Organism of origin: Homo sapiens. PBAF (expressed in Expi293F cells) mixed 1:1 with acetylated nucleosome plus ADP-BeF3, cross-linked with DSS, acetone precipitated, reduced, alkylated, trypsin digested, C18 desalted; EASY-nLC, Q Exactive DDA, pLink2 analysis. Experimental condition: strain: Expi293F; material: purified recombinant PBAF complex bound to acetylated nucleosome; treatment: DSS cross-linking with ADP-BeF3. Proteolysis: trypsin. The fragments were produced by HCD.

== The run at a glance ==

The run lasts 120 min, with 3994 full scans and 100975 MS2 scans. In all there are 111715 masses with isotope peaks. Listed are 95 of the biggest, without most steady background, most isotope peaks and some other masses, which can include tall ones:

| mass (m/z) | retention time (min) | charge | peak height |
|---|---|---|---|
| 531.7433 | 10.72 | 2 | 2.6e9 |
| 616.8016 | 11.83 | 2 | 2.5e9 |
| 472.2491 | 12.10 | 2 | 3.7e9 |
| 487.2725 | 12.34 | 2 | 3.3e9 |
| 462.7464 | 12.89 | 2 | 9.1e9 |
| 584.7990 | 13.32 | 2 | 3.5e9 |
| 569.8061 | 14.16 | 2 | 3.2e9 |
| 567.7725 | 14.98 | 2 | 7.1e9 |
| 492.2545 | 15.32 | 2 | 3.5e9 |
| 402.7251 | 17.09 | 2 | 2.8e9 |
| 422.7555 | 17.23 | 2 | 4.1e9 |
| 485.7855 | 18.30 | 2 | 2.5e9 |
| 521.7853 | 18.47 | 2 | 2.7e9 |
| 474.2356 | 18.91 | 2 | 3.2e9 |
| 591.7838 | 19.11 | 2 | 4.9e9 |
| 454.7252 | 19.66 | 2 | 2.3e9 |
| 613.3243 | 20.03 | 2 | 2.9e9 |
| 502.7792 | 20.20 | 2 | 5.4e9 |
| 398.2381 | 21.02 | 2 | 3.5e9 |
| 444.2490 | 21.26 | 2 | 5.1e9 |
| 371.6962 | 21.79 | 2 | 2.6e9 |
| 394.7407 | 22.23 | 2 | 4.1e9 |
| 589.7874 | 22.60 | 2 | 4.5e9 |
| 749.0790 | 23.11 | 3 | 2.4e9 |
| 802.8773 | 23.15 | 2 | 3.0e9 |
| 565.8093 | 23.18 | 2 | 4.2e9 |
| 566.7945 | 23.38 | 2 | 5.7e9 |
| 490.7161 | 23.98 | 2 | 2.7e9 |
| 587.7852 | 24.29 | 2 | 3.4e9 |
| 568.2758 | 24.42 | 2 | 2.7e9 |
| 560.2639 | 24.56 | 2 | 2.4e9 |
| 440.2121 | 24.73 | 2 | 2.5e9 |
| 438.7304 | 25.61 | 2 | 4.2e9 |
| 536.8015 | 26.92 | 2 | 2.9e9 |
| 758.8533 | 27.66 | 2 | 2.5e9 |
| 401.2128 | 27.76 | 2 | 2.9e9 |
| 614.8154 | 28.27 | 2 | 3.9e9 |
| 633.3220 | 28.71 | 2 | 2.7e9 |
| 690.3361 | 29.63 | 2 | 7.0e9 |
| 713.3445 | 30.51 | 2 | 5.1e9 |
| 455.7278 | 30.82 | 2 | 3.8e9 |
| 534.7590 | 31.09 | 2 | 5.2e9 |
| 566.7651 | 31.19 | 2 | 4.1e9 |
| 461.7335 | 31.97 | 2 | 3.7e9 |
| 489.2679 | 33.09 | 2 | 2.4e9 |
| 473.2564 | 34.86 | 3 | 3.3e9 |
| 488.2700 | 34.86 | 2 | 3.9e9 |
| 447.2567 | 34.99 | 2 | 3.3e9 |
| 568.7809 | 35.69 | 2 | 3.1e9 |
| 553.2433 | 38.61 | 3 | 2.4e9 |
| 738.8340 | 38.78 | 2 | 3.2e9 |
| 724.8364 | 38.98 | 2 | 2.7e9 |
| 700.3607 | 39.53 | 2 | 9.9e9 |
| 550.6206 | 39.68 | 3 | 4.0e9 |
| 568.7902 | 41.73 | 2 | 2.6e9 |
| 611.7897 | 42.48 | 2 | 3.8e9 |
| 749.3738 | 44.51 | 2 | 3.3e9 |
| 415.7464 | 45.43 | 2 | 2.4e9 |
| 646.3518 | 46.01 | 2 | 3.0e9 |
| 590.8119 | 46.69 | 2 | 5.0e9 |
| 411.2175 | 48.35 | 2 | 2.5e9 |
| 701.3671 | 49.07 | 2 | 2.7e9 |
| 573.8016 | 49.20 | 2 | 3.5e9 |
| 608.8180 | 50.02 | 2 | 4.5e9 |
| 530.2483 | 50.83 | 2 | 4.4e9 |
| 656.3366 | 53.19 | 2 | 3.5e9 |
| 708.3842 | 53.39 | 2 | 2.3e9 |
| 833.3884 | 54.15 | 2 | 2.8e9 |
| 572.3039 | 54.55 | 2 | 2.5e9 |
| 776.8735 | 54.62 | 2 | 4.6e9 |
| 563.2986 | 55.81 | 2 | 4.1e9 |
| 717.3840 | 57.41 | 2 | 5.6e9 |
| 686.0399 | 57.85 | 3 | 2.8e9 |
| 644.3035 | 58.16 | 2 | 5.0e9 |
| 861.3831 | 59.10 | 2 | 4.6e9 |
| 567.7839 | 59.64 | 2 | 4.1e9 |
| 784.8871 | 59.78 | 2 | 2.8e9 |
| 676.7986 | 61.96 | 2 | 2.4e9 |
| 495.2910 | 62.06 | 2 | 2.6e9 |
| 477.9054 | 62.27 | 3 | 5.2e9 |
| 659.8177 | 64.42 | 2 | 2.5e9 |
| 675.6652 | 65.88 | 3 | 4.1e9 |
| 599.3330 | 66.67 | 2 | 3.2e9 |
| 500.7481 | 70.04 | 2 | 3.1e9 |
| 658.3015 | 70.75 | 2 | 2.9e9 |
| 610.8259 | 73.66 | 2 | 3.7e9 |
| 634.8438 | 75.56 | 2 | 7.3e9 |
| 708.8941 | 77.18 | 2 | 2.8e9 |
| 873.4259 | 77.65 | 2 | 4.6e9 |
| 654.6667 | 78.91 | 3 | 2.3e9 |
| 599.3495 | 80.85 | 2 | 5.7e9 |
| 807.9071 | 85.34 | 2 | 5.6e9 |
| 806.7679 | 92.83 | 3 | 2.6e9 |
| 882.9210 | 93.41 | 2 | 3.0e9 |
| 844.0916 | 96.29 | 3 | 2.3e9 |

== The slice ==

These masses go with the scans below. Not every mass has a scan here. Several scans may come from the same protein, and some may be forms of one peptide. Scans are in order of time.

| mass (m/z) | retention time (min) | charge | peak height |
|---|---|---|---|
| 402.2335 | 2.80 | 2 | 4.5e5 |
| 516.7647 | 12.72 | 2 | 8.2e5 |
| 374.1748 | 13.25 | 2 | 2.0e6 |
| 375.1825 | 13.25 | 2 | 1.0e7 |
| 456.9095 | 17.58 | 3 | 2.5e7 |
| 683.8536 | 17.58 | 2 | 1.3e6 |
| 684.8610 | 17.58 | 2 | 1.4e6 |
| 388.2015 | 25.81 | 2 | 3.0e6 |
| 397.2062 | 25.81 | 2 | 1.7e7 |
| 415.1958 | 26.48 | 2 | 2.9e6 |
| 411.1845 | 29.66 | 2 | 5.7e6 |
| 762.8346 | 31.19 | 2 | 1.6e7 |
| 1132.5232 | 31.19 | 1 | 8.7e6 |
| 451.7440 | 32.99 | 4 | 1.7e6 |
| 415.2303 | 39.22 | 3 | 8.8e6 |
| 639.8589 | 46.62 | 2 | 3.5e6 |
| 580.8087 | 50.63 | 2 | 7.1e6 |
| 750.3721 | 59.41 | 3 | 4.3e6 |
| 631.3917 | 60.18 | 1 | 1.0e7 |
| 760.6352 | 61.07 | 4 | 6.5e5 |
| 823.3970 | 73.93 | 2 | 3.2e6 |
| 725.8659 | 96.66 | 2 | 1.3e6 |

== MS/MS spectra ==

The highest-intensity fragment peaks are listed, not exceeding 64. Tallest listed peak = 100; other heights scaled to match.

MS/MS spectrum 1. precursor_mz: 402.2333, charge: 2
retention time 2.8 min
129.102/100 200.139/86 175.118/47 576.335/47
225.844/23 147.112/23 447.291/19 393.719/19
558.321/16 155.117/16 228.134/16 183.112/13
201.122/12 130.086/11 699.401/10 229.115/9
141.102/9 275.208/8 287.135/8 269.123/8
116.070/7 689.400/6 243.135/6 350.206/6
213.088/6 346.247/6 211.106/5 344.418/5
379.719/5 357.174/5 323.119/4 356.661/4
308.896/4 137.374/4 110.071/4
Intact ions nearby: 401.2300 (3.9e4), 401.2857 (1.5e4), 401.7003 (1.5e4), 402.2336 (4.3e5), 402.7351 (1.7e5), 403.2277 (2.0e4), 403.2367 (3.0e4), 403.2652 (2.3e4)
Proposed peptide: NLETAKK, probability 85%
From: Protein polybromo-1 (PBRM1, Q86U86)
What each peak is:
- y1, 147.112
- y2, 275.208
- y3, 346.247
- y4, 447.291
- y5, 576.335
- b2, 228.134
- b3, 357.174
- y1-H2O, 129.102
- y1-NH3, 130.086
- y5-H2O, 558.321
- b2-NH3, 211.106
- a2, 200.139
- precursor-NH3²⁺, 393.719
- internal LE, 243.135

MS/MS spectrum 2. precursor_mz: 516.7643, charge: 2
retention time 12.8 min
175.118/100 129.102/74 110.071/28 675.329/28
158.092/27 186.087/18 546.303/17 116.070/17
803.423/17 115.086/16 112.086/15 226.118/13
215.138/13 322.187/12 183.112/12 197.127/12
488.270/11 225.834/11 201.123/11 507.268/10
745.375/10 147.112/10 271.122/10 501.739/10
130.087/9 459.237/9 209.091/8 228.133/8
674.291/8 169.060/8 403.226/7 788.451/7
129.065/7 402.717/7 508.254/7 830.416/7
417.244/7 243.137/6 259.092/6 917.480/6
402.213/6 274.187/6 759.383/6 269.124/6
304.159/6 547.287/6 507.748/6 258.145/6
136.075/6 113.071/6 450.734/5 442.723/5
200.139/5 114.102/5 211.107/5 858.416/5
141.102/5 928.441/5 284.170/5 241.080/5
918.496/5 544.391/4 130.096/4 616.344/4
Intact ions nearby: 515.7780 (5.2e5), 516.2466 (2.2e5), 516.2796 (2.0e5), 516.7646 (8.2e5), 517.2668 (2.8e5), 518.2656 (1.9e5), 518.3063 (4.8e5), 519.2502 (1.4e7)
Proposed peptide: MREEQLAR, probability 70%
From: MAP7 domain-containing protein 1 (MAP7D1, Q3KQU3), if the peptide is right
What each peak is:
- y1, 175.118
- y5, 616.344
- y6, 745.375
- b5, 674.291
- b7, 858.416
- y1-NH3, 158.092
- b2-NH3, 271.122
- a7, 830.416
- precursor-NH3²⁺, 508.254
- R-NH3 immonium, 112.086

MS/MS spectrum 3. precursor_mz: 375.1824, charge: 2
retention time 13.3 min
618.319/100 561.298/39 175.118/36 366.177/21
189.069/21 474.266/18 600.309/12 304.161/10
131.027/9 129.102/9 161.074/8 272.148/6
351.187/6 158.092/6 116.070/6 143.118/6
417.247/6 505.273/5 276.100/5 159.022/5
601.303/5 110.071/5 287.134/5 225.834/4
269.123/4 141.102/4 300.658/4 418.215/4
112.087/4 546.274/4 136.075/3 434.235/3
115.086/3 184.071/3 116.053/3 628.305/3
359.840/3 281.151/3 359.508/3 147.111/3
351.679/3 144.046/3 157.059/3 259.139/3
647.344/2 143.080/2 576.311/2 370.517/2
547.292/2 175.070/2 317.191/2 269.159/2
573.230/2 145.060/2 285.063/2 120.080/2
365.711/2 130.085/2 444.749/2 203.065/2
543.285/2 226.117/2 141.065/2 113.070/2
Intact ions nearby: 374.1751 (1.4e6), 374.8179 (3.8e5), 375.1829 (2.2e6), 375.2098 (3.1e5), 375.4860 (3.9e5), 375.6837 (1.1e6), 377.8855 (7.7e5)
Proposed peptide: MGSGIER, probability 99%
From: Heterogeneous nuclear ribonucleoprotein M (HNRNPM, P52272)
What each peak is:
- y1, 175.118
- y2, 304.161
- y3, 417.247
- y4, 474.266
- y5, 561.298
- y5²⁺, 281.151
- y6, 618.319
- b2, 189.069
- b3, 276.100
- y1-NH3, 158.092
- y2-NH3, 287.134
- y5-H2O, 543.285
- y5-H2O²⁺, 272.148
- y6-H2O, 600.309
- y6-H2O²⁺, 300.658
- a2, 161.074
- precursor-H2O²⁺, 366.177
- internal GS, 145.060
- R-NH3 immonium, 112.087

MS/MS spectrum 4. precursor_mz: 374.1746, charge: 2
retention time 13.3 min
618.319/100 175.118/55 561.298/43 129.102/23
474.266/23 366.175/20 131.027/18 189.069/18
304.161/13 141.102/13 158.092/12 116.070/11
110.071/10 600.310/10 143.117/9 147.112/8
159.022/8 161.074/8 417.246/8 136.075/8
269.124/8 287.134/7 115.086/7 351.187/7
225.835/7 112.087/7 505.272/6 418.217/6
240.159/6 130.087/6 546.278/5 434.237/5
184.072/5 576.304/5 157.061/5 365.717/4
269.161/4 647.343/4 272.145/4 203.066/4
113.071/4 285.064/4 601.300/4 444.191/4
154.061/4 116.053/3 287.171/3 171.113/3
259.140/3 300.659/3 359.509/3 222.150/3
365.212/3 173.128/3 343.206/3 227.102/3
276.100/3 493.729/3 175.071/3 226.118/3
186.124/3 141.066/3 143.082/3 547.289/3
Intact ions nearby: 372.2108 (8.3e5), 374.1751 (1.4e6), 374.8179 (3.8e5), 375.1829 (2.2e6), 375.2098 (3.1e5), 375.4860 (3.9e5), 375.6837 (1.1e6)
Proposed peptide: M[+15.9949]GS[-18.0106]GIER, probability 35%
From: Heterogeneous nuclear ribonucleoprotein M (HNRNPM, P52272), if the peptide is right
What each peak is:
- y1, 175.118
- y2, 304.161
- y3, 417.246
- y4, 474.266
- y5²⁺, 272.145
- y6, 600.310
- y6²⁺, 300.659
- b5, 444.191
- y1-NH3, 158.092
- y2-NH3, 287.134
- b2-CH4SO, 141.066
- internal GS[-18.0106]G, 184.072
- R-NH3 immonium, 112.087

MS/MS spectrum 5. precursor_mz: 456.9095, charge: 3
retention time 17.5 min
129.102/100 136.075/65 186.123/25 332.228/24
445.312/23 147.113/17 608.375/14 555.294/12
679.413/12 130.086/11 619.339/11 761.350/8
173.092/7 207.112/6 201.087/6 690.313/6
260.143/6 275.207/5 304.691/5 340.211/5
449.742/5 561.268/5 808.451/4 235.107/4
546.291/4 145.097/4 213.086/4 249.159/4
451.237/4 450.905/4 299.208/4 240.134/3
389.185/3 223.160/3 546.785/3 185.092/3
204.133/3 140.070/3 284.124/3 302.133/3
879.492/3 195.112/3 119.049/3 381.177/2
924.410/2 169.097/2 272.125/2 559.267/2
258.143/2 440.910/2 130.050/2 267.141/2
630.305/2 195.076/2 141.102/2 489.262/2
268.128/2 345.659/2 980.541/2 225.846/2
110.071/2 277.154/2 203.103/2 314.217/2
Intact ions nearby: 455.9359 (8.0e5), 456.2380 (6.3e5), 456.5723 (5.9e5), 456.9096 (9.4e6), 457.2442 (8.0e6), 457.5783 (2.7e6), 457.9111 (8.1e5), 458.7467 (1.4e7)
Proposed peptide: MKETAEAYLGKK, probability 99%
From: Endoplasmic reticulum chaperone BiP (HSPA5, P11021)
What each peak is:
- y1, 147.113
- y2, 275.207
- y3, 332.228
- y4, 445.312
- y4²⁺, 223.160
- y5, 608.375
- y5²⁺, 304.691
- y6, 679.413
- y6²⁺, 340.211
- y7, 808.451
- y8, 879.492
- y9, 980.541
- y10²⁺, 555.294
- y11²⁺, 619.339
- b2, 260.143
- b3, 389.185
- b5, 561.268
- b6, 690.313
- b6²⁺, 345.659
- b7, 761.350
- b7²⁺, 381.177
- b8, 924.410
- y1-H2O, 129.102
- y1-NH3, 130.086
- y3-H2O, 314.217
- y10-H2O²⁺, 546.291
- y10-NH3²⁺, 546.785
- precursor-H2O³⁺, 450.905
- precursor-NH3³⁺, 451.237
- internal TA-CO, 145.097
- internal TA, 173.092
- internal GK, 186.123
- internal AE, 201.087
- internal AY-CO, 207.112
- internal AY, 235.107
- internal KE-H2O, 240.134
- internal YL-CO, 249.159
- internal KE, 258.143
- internal AEA, 272.125
- internal YL, 277.154
- internal ETA-H2O, 284.124
- internal LGK, 299.208
- internal ETA, 302.133
- Y immonium, 136.075

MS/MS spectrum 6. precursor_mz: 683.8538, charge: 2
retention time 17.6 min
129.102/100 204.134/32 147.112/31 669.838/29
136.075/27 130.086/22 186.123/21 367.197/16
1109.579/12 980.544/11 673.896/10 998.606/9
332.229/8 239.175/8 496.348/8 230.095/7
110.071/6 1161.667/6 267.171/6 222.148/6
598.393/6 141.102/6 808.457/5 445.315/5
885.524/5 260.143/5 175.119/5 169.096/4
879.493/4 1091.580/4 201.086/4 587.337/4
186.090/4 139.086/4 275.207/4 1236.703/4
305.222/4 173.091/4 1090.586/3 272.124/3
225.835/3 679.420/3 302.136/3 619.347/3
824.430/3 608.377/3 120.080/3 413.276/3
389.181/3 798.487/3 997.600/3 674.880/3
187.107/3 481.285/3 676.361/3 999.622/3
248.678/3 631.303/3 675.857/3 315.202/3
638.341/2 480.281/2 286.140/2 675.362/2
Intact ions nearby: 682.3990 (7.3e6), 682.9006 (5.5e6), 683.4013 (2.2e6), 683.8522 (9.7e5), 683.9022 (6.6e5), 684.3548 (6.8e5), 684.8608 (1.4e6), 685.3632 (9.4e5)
Compared with scan 5, this peptide measures about 2.01 Da lighter. Recurring here: scan 5's y2, y3, y4, y5, y6, y7, y8 and y9.
Proposed peptide: M[+15.9949]KE[-18.0106]TAEAYLGKK, probability 60%
From: Endoplasmic reticulum chaperone BiP (HSPA5, P11021), if the peptide is right
What each peak is:
- y1, 147.112
- y2, 275.207
- y3, 332.229
- y4, 445.315
- y5, 608.377
- y6, 679.420
- y7, 808.457
- y8, 879.493
- y9, 980.544
- y10, 1091.580
- y1-H2O, 129.102
- y1-NH3, 130.086
- y3-NH3, 315.202
- internal AEA, 272.124
- internal TAE, 302.136
- Y immonium, 136.075

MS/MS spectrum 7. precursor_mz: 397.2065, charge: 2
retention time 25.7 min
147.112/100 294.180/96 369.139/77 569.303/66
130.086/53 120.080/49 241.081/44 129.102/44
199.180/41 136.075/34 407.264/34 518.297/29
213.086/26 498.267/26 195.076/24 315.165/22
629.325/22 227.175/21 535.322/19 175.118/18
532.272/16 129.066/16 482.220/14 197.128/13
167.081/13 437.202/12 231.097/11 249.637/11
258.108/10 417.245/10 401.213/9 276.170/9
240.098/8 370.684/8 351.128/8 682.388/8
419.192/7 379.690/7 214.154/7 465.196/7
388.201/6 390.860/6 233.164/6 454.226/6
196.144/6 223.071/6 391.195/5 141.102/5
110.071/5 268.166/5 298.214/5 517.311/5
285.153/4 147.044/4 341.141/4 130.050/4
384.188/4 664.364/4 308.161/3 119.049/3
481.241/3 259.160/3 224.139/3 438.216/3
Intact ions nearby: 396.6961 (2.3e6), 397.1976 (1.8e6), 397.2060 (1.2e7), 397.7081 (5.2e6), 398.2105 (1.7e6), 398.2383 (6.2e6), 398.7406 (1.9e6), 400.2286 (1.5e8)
Proposed peptide: EEGAIFK, probability 98%
From: Putative testis-specific Y-encoded-like protein 3 (TSPY26P, Q9H489)
What each peak is:
- y1, 147.112
- y2, 294.180
- y3, 407.264
- y5, 535.322
- y5²⁺, 268.166
- y6, 664.364
- y1-H2O, 129.102
- y1-NH3, 130.086
- y2-H2O, 276.170
- y5-NH3, 518.297
- b2-H2O, 241.081
- b4-H2O, 369.139
- b5-H2O, 482.220
- a2, 231.097
- precursor-H2O²⁺, 388.201
- internal GA, 129.066
- internal EGA-H2O, 240.098
- internal EGA, 258.108
- F immonium, 120.080

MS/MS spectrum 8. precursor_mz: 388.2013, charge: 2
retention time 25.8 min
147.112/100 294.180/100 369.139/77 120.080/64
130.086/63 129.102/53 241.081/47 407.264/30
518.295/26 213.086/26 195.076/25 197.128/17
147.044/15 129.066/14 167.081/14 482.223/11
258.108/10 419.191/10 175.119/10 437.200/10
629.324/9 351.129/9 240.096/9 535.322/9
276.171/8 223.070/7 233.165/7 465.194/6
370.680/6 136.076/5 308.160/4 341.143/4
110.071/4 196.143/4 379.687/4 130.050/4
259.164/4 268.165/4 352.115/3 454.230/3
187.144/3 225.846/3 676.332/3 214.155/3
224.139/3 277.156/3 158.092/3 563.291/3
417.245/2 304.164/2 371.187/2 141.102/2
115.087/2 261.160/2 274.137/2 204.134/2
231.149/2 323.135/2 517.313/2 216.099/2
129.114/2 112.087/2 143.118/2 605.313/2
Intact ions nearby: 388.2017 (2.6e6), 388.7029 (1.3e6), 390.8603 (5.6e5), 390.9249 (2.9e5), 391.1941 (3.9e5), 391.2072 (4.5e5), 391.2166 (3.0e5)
Against scan 7, the neutral mass is about 18.01 Da lighter. The peaks in common include scan 7's y1, y2, y3, y5 and y5²⁺.
Proposed peptide: EE[-18.0106]GAIFK, probability 60%; alternatively E[-18.0106]EGAIFK, probability 30%
Same sequence; the site is what is uncertain.
From: Putative testis-specific Y-encoded-like protein 3 (TSPY26P, Q9H489)
What each peak is for the first candidate:
- y1, 147.112
- y2, 294.180
- y3, 407.264
- y5, 535.322
- y5²⁺, 268.165
- b2, 241.081
- b4, 369.139
- b5, 482.223
- y1-H2O, 129.102
- y1-NH3, 130.086
- y2-H2O, 276.171
- y2-NH3, 277.156
- y5-NH3, 518.295
- y6-NH3, 629.324
- b2-H2O, 223.070
- b4-H2O, 351.129
- a2, 213.086
- a4, 341.143
- a5, 454.230
- precursor-NH3²⁺, 379.687
- internal GA, 129.066
- internal IF-CO, 233.165
- internal E[-18.0106]GA, 240.096
- internal IF, 261.160
- F immonium, 120.080

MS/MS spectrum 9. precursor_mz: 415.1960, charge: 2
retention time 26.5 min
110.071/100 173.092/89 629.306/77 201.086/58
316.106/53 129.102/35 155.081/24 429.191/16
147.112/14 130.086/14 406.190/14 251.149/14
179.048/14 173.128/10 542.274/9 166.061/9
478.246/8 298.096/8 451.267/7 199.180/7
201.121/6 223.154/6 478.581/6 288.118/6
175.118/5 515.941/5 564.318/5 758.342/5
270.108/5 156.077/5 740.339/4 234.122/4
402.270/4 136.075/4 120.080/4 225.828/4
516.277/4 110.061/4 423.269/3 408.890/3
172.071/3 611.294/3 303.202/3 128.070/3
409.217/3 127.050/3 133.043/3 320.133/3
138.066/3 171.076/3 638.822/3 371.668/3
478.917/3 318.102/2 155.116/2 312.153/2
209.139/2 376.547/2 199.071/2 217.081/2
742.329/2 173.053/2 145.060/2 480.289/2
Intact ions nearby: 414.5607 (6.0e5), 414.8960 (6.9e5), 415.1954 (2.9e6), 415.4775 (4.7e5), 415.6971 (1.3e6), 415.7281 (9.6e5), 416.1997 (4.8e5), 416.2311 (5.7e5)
Proposed peptide: none found

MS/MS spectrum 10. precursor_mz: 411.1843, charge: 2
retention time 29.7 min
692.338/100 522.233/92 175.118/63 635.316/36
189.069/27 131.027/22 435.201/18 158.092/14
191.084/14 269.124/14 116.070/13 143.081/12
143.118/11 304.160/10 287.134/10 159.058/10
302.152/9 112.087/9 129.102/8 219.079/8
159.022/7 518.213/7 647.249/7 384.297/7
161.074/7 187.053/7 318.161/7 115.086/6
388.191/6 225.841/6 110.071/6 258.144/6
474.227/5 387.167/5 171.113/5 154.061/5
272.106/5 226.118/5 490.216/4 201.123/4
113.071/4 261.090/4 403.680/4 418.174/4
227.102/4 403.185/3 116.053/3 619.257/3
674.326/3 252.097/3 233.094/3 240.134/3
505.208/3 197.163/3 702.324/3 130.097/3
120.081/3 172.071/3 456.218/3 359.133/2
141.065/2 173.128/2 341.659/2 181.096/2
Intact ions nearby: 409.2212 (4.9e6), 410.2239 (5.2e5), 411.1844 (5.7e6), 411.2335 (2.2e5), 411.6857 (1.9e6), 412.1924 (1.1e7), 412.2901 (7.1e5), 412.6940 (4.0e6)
Proposed peptide: none found

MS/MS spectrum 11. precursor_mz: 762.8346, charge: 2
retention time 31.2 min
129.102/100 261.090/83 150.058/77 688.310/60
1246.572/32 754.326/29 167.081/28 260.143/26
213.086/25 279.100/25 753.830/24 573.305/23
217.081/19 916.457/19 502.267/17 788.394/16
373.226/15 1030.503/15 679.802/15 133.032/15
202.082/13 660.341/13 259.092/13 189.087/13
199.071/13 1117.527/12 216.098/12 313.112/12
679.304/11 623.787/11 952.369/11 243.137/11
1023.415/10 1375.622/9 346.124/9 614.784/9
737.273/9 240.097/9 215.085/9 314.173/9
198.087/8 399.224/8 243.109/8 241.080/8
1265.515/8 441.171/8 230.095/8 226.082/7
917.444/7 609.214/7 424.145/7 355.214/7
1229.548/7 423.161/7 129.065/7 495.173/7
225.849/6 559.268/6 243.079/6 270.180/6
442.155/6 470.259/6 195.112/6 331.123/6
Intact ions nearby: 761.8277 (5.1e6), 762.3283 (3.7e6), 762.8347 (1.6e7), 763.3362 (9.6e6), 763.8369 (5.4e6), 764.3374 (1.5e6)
Proposed peptide: MKLEASQQNSEEM, probability 99%
From: B-cell CLL/lymphoma 7 protein family member A (BCL7A, Q4VC05)
What each peak is:
- y1, 150.058
- y2, 279.100
- y4, 495.173
- y5, 609.214
- y6, 737.273
- y8, 952.369
- y9, 1023.415
- y11, 1265.515
- b2, 260.143
- b3, 373.226
- b4, 502.267
- b5, 573.305
- b6, 660.341
- b7, 788.394
- b8, 916.457
- b9, 1030.503
- b10, 1117.527
- b10²⁺, 559.268
- b11, 1246.572
- b11²⁺, 623.787
- b12, 1375.622
- b12²⁺, 688.310
- y2-H2O, 261.090
- b3-H2O, 355.214
- b11-NH3, 1229.548
- b11-H2O²⁺, 614.784
- b12-H2O²⁺, 679.304
- b12-NH3²⁺, 679.802
- precursor-H2O²⁺, 753.830
- precursor-NH3²⁺, 754.326
- internal SE-CO, 189.087
- internal SQ-H2O, 198.087
- internal SE-H2O, 199.071
- internal NS, 202.082
- internal SQ, 216.098
- internal SE, 217.081
- internal EE-H2O, 241.080
- internal QN, 243.109
- internal EE, 259.092
- internal NSE-H2O, 313.112
- internal LEA, 314.173
- internal NSE, 331.123
- internal SEE, 346.124

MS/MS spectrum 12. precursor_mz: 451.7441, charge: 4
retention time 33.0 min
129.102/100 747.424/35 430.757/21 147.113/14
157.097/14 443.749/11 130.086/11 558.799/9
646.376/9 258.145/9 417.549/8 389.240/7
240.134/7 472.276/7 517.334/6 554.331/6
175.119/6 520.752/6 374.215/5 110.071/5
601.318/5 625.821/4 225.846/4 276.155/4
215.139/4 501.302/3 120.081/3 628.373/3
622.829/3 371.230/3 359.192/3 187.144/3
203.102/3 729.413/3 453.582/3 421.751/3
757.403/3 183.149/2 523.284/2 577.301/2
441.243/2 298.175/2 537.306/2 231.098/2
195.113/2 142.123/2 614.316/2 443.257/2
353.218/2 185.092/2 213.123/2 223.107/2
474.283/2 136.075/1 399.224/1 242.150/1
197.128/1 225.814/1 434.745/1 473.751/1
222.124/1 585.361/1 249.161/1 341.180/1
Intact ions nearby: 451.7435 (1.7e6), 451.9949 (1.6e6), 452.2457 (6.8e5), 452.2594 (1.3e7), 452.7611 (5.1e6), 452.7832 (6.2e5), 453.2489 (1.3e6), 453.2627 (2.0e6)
Proposed peptide: KQPSLPLSEDAHPSVAK, probability 90%
From: BAG family molecular chaperone regulator 5 (BAG5, Q9UL15)
What each peak is:
- y1, 147.113
- y5, 501.302
- y10²⁺, 520.752
- y11²⁺, 577.301
- y12²⁺, 625.821
- y12³⁺, 417.549
- b4, 441.243
- b5, 554.331
- y1-H2O, 129.102
- y1-NH3, 130.086
- y5-H2O²⁺, 242.150
- b2-NH3, 240.134
- b2-H2O²⁺, 120.081
- b5-NH3, 537.306
- H immonium, 110.071

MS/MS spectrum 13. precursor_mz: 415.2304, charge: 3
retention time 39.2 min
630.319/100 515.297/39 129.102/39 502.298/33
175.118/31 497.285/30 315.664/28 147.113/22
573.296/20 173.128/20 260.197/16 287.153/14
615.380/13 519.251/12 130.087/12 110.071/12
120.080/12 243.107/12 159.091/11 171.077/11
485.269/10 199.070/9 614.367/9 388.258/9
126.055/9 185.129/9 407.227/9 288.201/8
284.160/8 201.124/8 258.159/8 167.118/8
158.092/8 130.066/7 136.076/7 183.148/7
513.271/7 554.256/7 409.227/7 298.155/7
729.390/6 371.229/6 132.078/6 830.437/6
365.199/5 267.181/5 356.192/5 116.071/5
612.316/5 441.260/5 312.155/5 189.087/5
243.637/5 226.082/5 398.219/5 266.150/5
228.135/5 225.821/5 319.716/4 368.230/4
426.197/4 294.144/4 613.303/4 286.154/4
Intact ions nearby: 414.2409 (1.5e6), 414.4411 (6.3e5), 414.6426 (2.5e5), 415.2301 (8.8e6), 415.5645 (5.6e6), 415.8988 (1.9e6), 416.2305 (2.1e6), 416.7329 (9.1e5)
Proposed peptide: KWVTVGD[-18.0106]TSLR, probability 30%; alternatively KWVTVGDT[-18.0106]SLR, probability 30%; alternatively KWVTVGDTS[-18.0106]LR, probability 25%
Same sequence; the site is what is uncertain.
From: B-cell CLL/lymphoma 7 protein family member A (BCL7A, Q4VC05) (or a close relative)
What each peak is for the first candidate:
- y1, 175.118
- y2, 288.201
- y5, 573.296
- y5²⁺, 287.153
- y6, 630.319
- y6²⁺, 315.664
- y7, 729.390
- y7²⁺, 365.199
- y8, 830.437
- b2²⁺, 158.092
- b4, 515.297
- b5, 614.367
- y6-H2O, 612.316
- y6-NH3, 613.303
- y7-H2O²⁺, 356.192
- b2-NH3, 298.155
- b4-H2O, 497.285
- precursor-H2O³⁺, 409.227
- internal D[-18.0106]T-CO, 171.077
- internal VT-CO, 173.128
- internal TS, 189.087
- internal D[-18.0106]T, 199.070
- internal VT, 201.124
- internal WV-CO, 258.159
- internal WV, 286.154
- W immonium, 159.091

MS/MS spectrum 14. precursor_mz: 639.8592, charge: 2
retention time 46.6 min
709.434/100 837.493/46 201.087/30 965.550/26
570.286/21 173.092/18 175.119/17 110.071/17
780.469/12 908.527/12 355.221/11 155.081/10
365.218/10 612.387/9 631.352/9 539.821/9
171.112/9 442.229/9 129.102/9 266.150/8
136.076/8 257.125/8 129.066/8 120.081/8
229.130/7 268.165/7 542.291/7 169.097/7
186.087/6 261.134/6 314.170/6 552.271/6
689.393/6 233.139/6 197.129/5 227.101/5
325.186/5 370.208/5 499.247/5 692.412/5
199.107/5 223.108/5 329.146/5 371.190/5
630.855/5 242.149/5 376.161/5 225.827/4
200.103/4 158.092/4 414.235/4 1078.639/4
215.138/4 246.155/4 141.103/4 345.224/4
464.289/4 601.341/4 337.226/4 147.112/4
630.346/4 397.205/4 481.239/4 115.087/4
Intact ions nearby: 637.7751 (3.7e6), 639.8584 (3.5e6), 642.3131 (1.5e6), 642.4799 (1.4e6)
Proposed peptide: AELGAGAPPAVVAR, probability 99%
From: MAP7 domain-containing protein 1 (MAP7D1, Q3KQU3)
What each peak is:
- y1, 175.119
- y2, 246.155
- y3, 345.224
- y6, 612.387
- y7, 709.434
- y7²⁺, 355.221
- y8, 780.469
- y9, 837.493
- y10, 908.527
- y11, 965.550
- y12, 1078.639
- y12²⁺, 539.821
- b2, 201.087
- b3, 314.170
- b4, 371.190
- b5, 442.229
- b6, 499.247
- b7, 570.286
- y1-NH3, 158.092
- y2-NH3, 229.130
- y7-NH3, 692.412
- b6-H2O, 481.239
- b7-H2O, 552.271
- a2, 173.092
- a5, 414.235
- a7, 542.291
- precursor-H2O²⁺, 630.855
- precursor-NH3²⁺, 631.352
- internal GA, 129.066
- internal AP-CO, 141.103
- internal AP, 169.097
- internal LG, 171.112
- internal GAG, 186.087
- internal AGA, 200.103
- internal LGA, 242.149
- internal GAGA, 257.125
- internal APP, 266.150
- internal PAV, 268.165
- internal PPAV, 365.218
- internal PPAVV, 464.289

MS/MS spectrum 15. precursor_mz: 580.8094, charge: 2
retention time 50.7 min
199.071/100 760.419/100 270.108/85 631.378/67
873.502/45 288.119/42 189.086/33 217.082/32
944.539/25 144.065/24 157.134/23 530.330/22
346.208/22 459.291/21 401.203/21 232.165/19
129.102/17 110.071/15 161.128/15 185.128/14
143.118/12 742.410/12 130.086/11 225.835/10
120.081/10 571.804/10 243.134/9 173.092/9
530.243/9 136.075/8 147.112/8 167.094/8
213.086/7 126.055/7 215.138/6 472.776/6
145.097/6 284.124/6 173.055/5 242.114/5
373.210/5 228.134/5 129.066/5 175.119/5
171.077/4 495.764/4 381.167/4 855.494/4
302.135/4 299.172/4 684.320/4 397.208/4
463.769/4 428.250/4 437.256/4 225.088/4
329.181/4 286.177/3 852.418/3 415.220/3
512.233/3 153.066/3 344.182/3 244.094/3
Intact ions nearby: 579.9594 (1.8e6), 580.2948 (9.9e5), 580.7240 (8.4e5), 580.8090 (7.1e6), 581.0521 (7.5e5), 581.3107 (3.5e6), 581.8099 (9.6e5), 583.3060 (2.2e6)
Proposed peptide: GETIEKELNK, probability 60%
From: Protein MON2 homolog (MON2, Q7Z3U7), if the peptide is right
What each peak is:
- y1, 147.112
- y5, 631.378
- y6, 760.419
- y7, 873.502
- y7²⁺, 437.256
- b3, 288.119
- b4, 401.203
- b5, 530.243
- y1-H2O, 129.102
- y1-NH3, 130.086
- y6-H2O, 742.410
- y7-H2O, 855.494
- y7-H2O²⁺, 428.250
- b3-H2O, 270.108
- b5-H2O, 512.233
- a4, 373.210
- precursor-H2O²⁺, 571.804
- internal TI, 215.138
- internal LN, 228.134
- internal IE, 243.134
- internal ETI, 344.182

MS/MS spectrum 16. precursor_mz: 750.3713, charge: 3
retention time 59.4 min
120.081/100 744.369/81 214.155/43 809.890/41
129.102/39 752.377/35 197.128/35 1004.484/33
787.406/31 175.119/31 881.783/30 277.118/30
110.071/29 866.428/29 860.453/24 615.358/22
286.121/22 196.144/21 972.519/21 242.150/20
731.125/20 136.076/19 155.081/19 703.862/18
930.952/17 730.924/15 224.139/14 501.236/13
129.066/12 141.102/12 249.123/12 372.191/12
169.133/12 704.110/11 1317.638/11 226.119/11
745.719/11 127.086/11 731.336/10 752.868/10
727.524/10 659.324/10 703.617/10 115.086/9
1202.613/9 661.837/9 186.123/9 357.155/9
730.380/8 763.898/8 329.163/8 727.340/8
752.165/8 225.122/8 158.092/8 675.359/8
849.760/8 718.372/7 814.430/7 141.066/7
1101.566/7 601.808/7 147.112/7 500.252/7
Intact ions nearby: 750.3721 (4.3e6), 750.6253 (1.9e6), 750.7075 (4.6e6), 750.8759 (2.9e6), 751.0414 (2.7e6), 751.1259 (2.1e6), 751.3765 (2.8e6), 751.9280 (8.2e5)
Proposed peptide: QLFEIDSVDTEGKGDIQQAR, probability 99%
From: BAG family molecular chaperone regulator 5 (BAG5, Q9UL15)
What each peak is:
- y1, 175.119
- y5, 615.358
- y6, 730.380
- y7, 787.406
- y9, 972.519
- y10, 1101.566
- y11, 1202.613
- y11²⁺, 601.808
- y12, 1317.638
- y12²⁺, 659.324
- y14²⁺, 752.377
- y15²⁺, 809.890
- y16²⁺, 866.428
- y17²⁺, 930.952
- y18²⁺, 1004.484
- b2, 242.150
- y1-NH3, 158.092
- b2-H2O, 224.139
- b2-NH3, 225.122
- b3-NH3, 372.191
- b4-H2O, 500.252
- b4-NH3, 501.236
- a2, 214.155
- precursor-H2O³⁺, 744.369
- internal GK, 186.123
- internal FE-CO, 249.123
- internal FE, 277.118
- F immonium, 120.081

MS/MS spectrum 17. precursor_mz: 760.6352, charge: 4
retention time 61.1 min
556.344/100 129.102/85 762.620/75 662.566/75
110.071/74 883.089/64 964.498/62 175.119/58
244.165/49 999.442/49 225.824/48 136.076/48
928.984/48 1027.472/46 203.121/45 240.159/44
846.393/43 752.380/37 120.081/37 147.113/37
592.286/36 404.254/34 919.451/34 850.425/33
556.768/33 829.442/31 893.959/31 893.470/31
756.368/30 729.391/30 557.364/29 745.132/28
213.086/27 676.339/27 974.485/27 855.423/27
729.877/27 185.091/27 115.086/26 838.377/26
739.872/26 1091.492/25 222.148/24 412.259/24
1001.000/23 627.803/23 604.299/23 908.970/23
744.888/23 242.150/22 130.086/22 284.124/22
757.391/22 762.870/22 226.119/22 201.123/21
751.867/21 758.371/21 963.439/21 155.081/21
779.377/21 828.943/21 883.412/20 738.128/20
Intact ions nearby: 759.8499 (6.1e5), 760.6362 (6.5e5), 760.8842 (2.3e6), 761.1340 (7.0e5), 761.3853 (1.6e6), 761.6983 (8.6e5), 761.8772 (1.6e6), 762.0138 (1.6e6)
Proposed peptide: VDRQPSGDSGLAAETSAISQDLEGVPPSKK, probability 60%
From: B-cell CLL/lymphoma 7 protein family member A (BCL7A, Q4VC05), if the peptide is right
What each peak is:
- y1, 147.113
- y5, 556.344
- y16²⁺, 828.943
- y17²⁺, 893.470
- y18²⁺, 928.984
- y19²⁺, 964.498
- b10, 999.442
- b11²⁺, 556.768
- b12²⁺, 592.286
- b13²⁺, 627.803
- y1-H2O, 129.102
- y1-NH3, 130.086
- b8-NH3, 838.377
- precursor-NH3⁴⁺, 756.368
- internal GLA, 242.150
- y16²⁺ isotope, 829.442

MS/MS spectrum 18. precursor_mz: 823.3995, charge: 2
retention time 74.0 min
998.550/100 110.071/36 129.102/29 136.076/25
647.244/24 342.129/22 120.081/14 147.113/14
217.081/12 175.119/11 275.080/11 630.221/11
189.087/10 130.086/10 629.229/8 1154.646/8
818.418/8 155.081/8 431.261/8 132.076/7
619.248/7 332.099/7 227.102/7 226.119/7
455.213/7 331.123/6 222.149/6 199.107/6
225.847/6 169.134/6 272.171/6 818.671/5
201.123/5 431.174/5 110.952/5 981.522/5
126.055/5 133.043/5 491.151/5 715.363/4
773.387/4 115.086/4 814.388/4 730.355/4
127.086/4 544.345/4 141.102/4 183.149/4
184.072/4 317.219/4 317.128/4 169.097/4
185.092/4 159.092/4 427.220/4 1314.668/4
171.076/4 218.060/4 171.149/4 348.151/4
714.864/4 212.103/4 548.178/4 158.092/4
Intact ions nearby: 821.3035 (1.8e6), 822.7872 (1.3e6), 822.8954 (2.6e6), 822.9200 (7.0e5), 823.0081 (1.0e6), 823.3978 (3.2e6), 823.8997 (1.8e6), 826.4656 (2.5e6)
Proposed peptide: no confident match
Some peaks fit a peptide that may have been co-isolated: SENC[+57.0215]GVPEDLLNGLK, 2+, precursor 822.89. Ions: y1 147.113, b2 217.081, y3 317.219, b3 331.123, y4 431.261, y5 544.345, b5 548.178, b6 647.244, y9 998.550, y11 1154.646, y12 1314.668

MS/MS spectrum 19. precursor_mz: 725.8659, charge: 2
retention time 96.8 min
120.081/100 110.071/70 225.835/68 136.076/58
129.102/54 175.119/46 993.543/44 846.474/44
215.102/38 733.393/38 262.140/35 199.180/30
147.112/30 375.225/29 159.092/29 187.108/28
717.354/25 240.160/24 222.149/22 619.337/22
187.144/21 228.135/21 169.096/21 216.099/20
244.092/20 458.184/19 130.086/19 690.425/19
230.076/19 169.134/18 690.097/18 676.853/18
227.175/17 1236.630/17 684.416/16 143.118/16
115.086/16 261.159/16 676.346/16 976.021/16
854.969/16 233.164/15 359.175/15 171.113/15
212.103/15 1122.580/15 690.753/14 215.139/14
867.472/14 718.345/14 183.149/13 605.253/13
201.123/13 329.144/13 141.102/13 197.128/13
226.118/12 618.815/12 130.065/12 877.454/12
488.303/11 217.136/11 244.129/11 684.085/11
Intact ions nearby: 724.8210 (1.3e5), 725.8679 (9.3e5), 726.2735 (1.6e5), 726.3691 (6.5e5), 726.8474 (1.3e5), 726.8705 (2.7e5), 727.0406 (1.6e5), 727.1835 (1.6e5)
Proposed peptide: VDNEFLNMLLDK, probability 99%
From: SURP and G-patch domain-containing protein 2 (SUGP2, Q8IX01)
What each peak is:
- y1, 147.112
- y2, 262.140
- y3, 375.225
- y4, 488.303
- y5, 619.337
- y6, 733.393
- y7, 846.474
- y8, 993.543
- y9, 1122.580
- y10, 1236.630
- y10²⁺, 618.815
- b2, 215.102
- b3, 329.144
- b4, 458.184
- b5, 605.253
- b6, 718.345
- y1-H2O, 129.102
- y1-NH3, 130.086
- y2-H2O, 244.129
- a2, 187.108
- precursor-NH3²⁺, 717.354
- internal LNM, 359.175
- F immonium, 120.081

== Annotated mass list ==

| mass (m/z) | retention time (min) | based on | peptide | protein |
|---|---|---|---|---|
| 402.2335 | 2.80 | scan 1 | NLETAKK | PBRM1 |
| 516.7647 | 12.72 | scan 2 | MREEQLAR (uncertain) | MAP7D1, if the peptide is right |
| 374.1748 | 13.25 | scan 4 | M[+15.9949]GS[-18.0106]GIER (only a guess) | HNRNPM, if the peptide is right |
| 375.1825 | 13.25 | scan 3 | MGSGIER | HNRNPM |
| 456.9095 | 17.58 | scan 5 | MKETAEAYLGKK | HSPA5 |
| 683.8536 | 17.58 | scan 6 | M[+15.9949]KE[-18.0106]TAEAYLGKK (uncertain) | HSPA5, if the peptide is right |
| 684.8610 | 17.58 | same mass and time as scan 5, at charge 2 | MKETAEAYLGKK | HSPA5 |
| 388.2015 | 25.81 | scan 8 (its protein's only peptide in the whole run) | EE[-18.0106]GAIFK (site uncertain) | TSPY26P (rests on one peptide) |
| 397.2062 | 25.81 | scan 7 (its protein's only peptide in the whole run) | EEGAIFK | TSPY26P (rests on one peptide) |
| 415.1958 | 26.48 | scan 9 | unlabelled | - |
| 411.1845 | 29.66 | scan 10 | unlabelled | - |
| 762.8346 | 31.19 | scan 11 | MKLEASQQNSEEM | BCL7A |
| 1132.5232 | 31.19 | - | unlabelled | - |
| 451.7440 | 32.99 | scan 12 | KQPSLPLSEDAHPSVAK | BAG5 |
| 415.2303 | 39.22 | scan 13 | KWVTVGD[-18.0106]TSLR (site uncertain) | BCL7A (or a close relative) |
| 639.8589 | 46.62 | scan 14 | AELGAGAPPAVVAR | MAP7D1 |
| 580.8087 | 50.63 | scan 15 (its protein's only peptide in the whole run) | GETIEKELNK (uncertain) | MON2, if the peptide is right (rests on one peptide) |
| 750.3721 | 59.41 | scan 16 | QLFEIDSVDTEGKGDIQQAR | BAG5 |
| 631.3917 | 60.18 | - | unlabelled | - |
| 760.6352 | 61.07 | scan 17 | VDRQPSGDSGLAAETSAISQDLEGVPPSKK (uncertain) | BCL7A, if the peptide is right |
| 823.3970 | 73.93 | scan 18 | unlabelled | - |
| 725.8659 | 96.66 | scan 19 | VDNEFLNMLLDK | SUGP2 |

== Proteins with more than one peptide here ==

- Scans 11 and 13: 2 peptides of B-cell CLL/lymphoma 7 protein family member A (BCL7A, Q4VC05). These scans cover residues 34-44 and 198-210 of its 210 residues. 1 of the peptides could also come from a close relative. Scan 17 may belong here too.
- Scans 12 and 16: 2 peptides of BAG family molecular chaperone regulator 5 (BAG5, Q9UL15). These scans cover residues 49-68 and 169-185 of its 447 residues.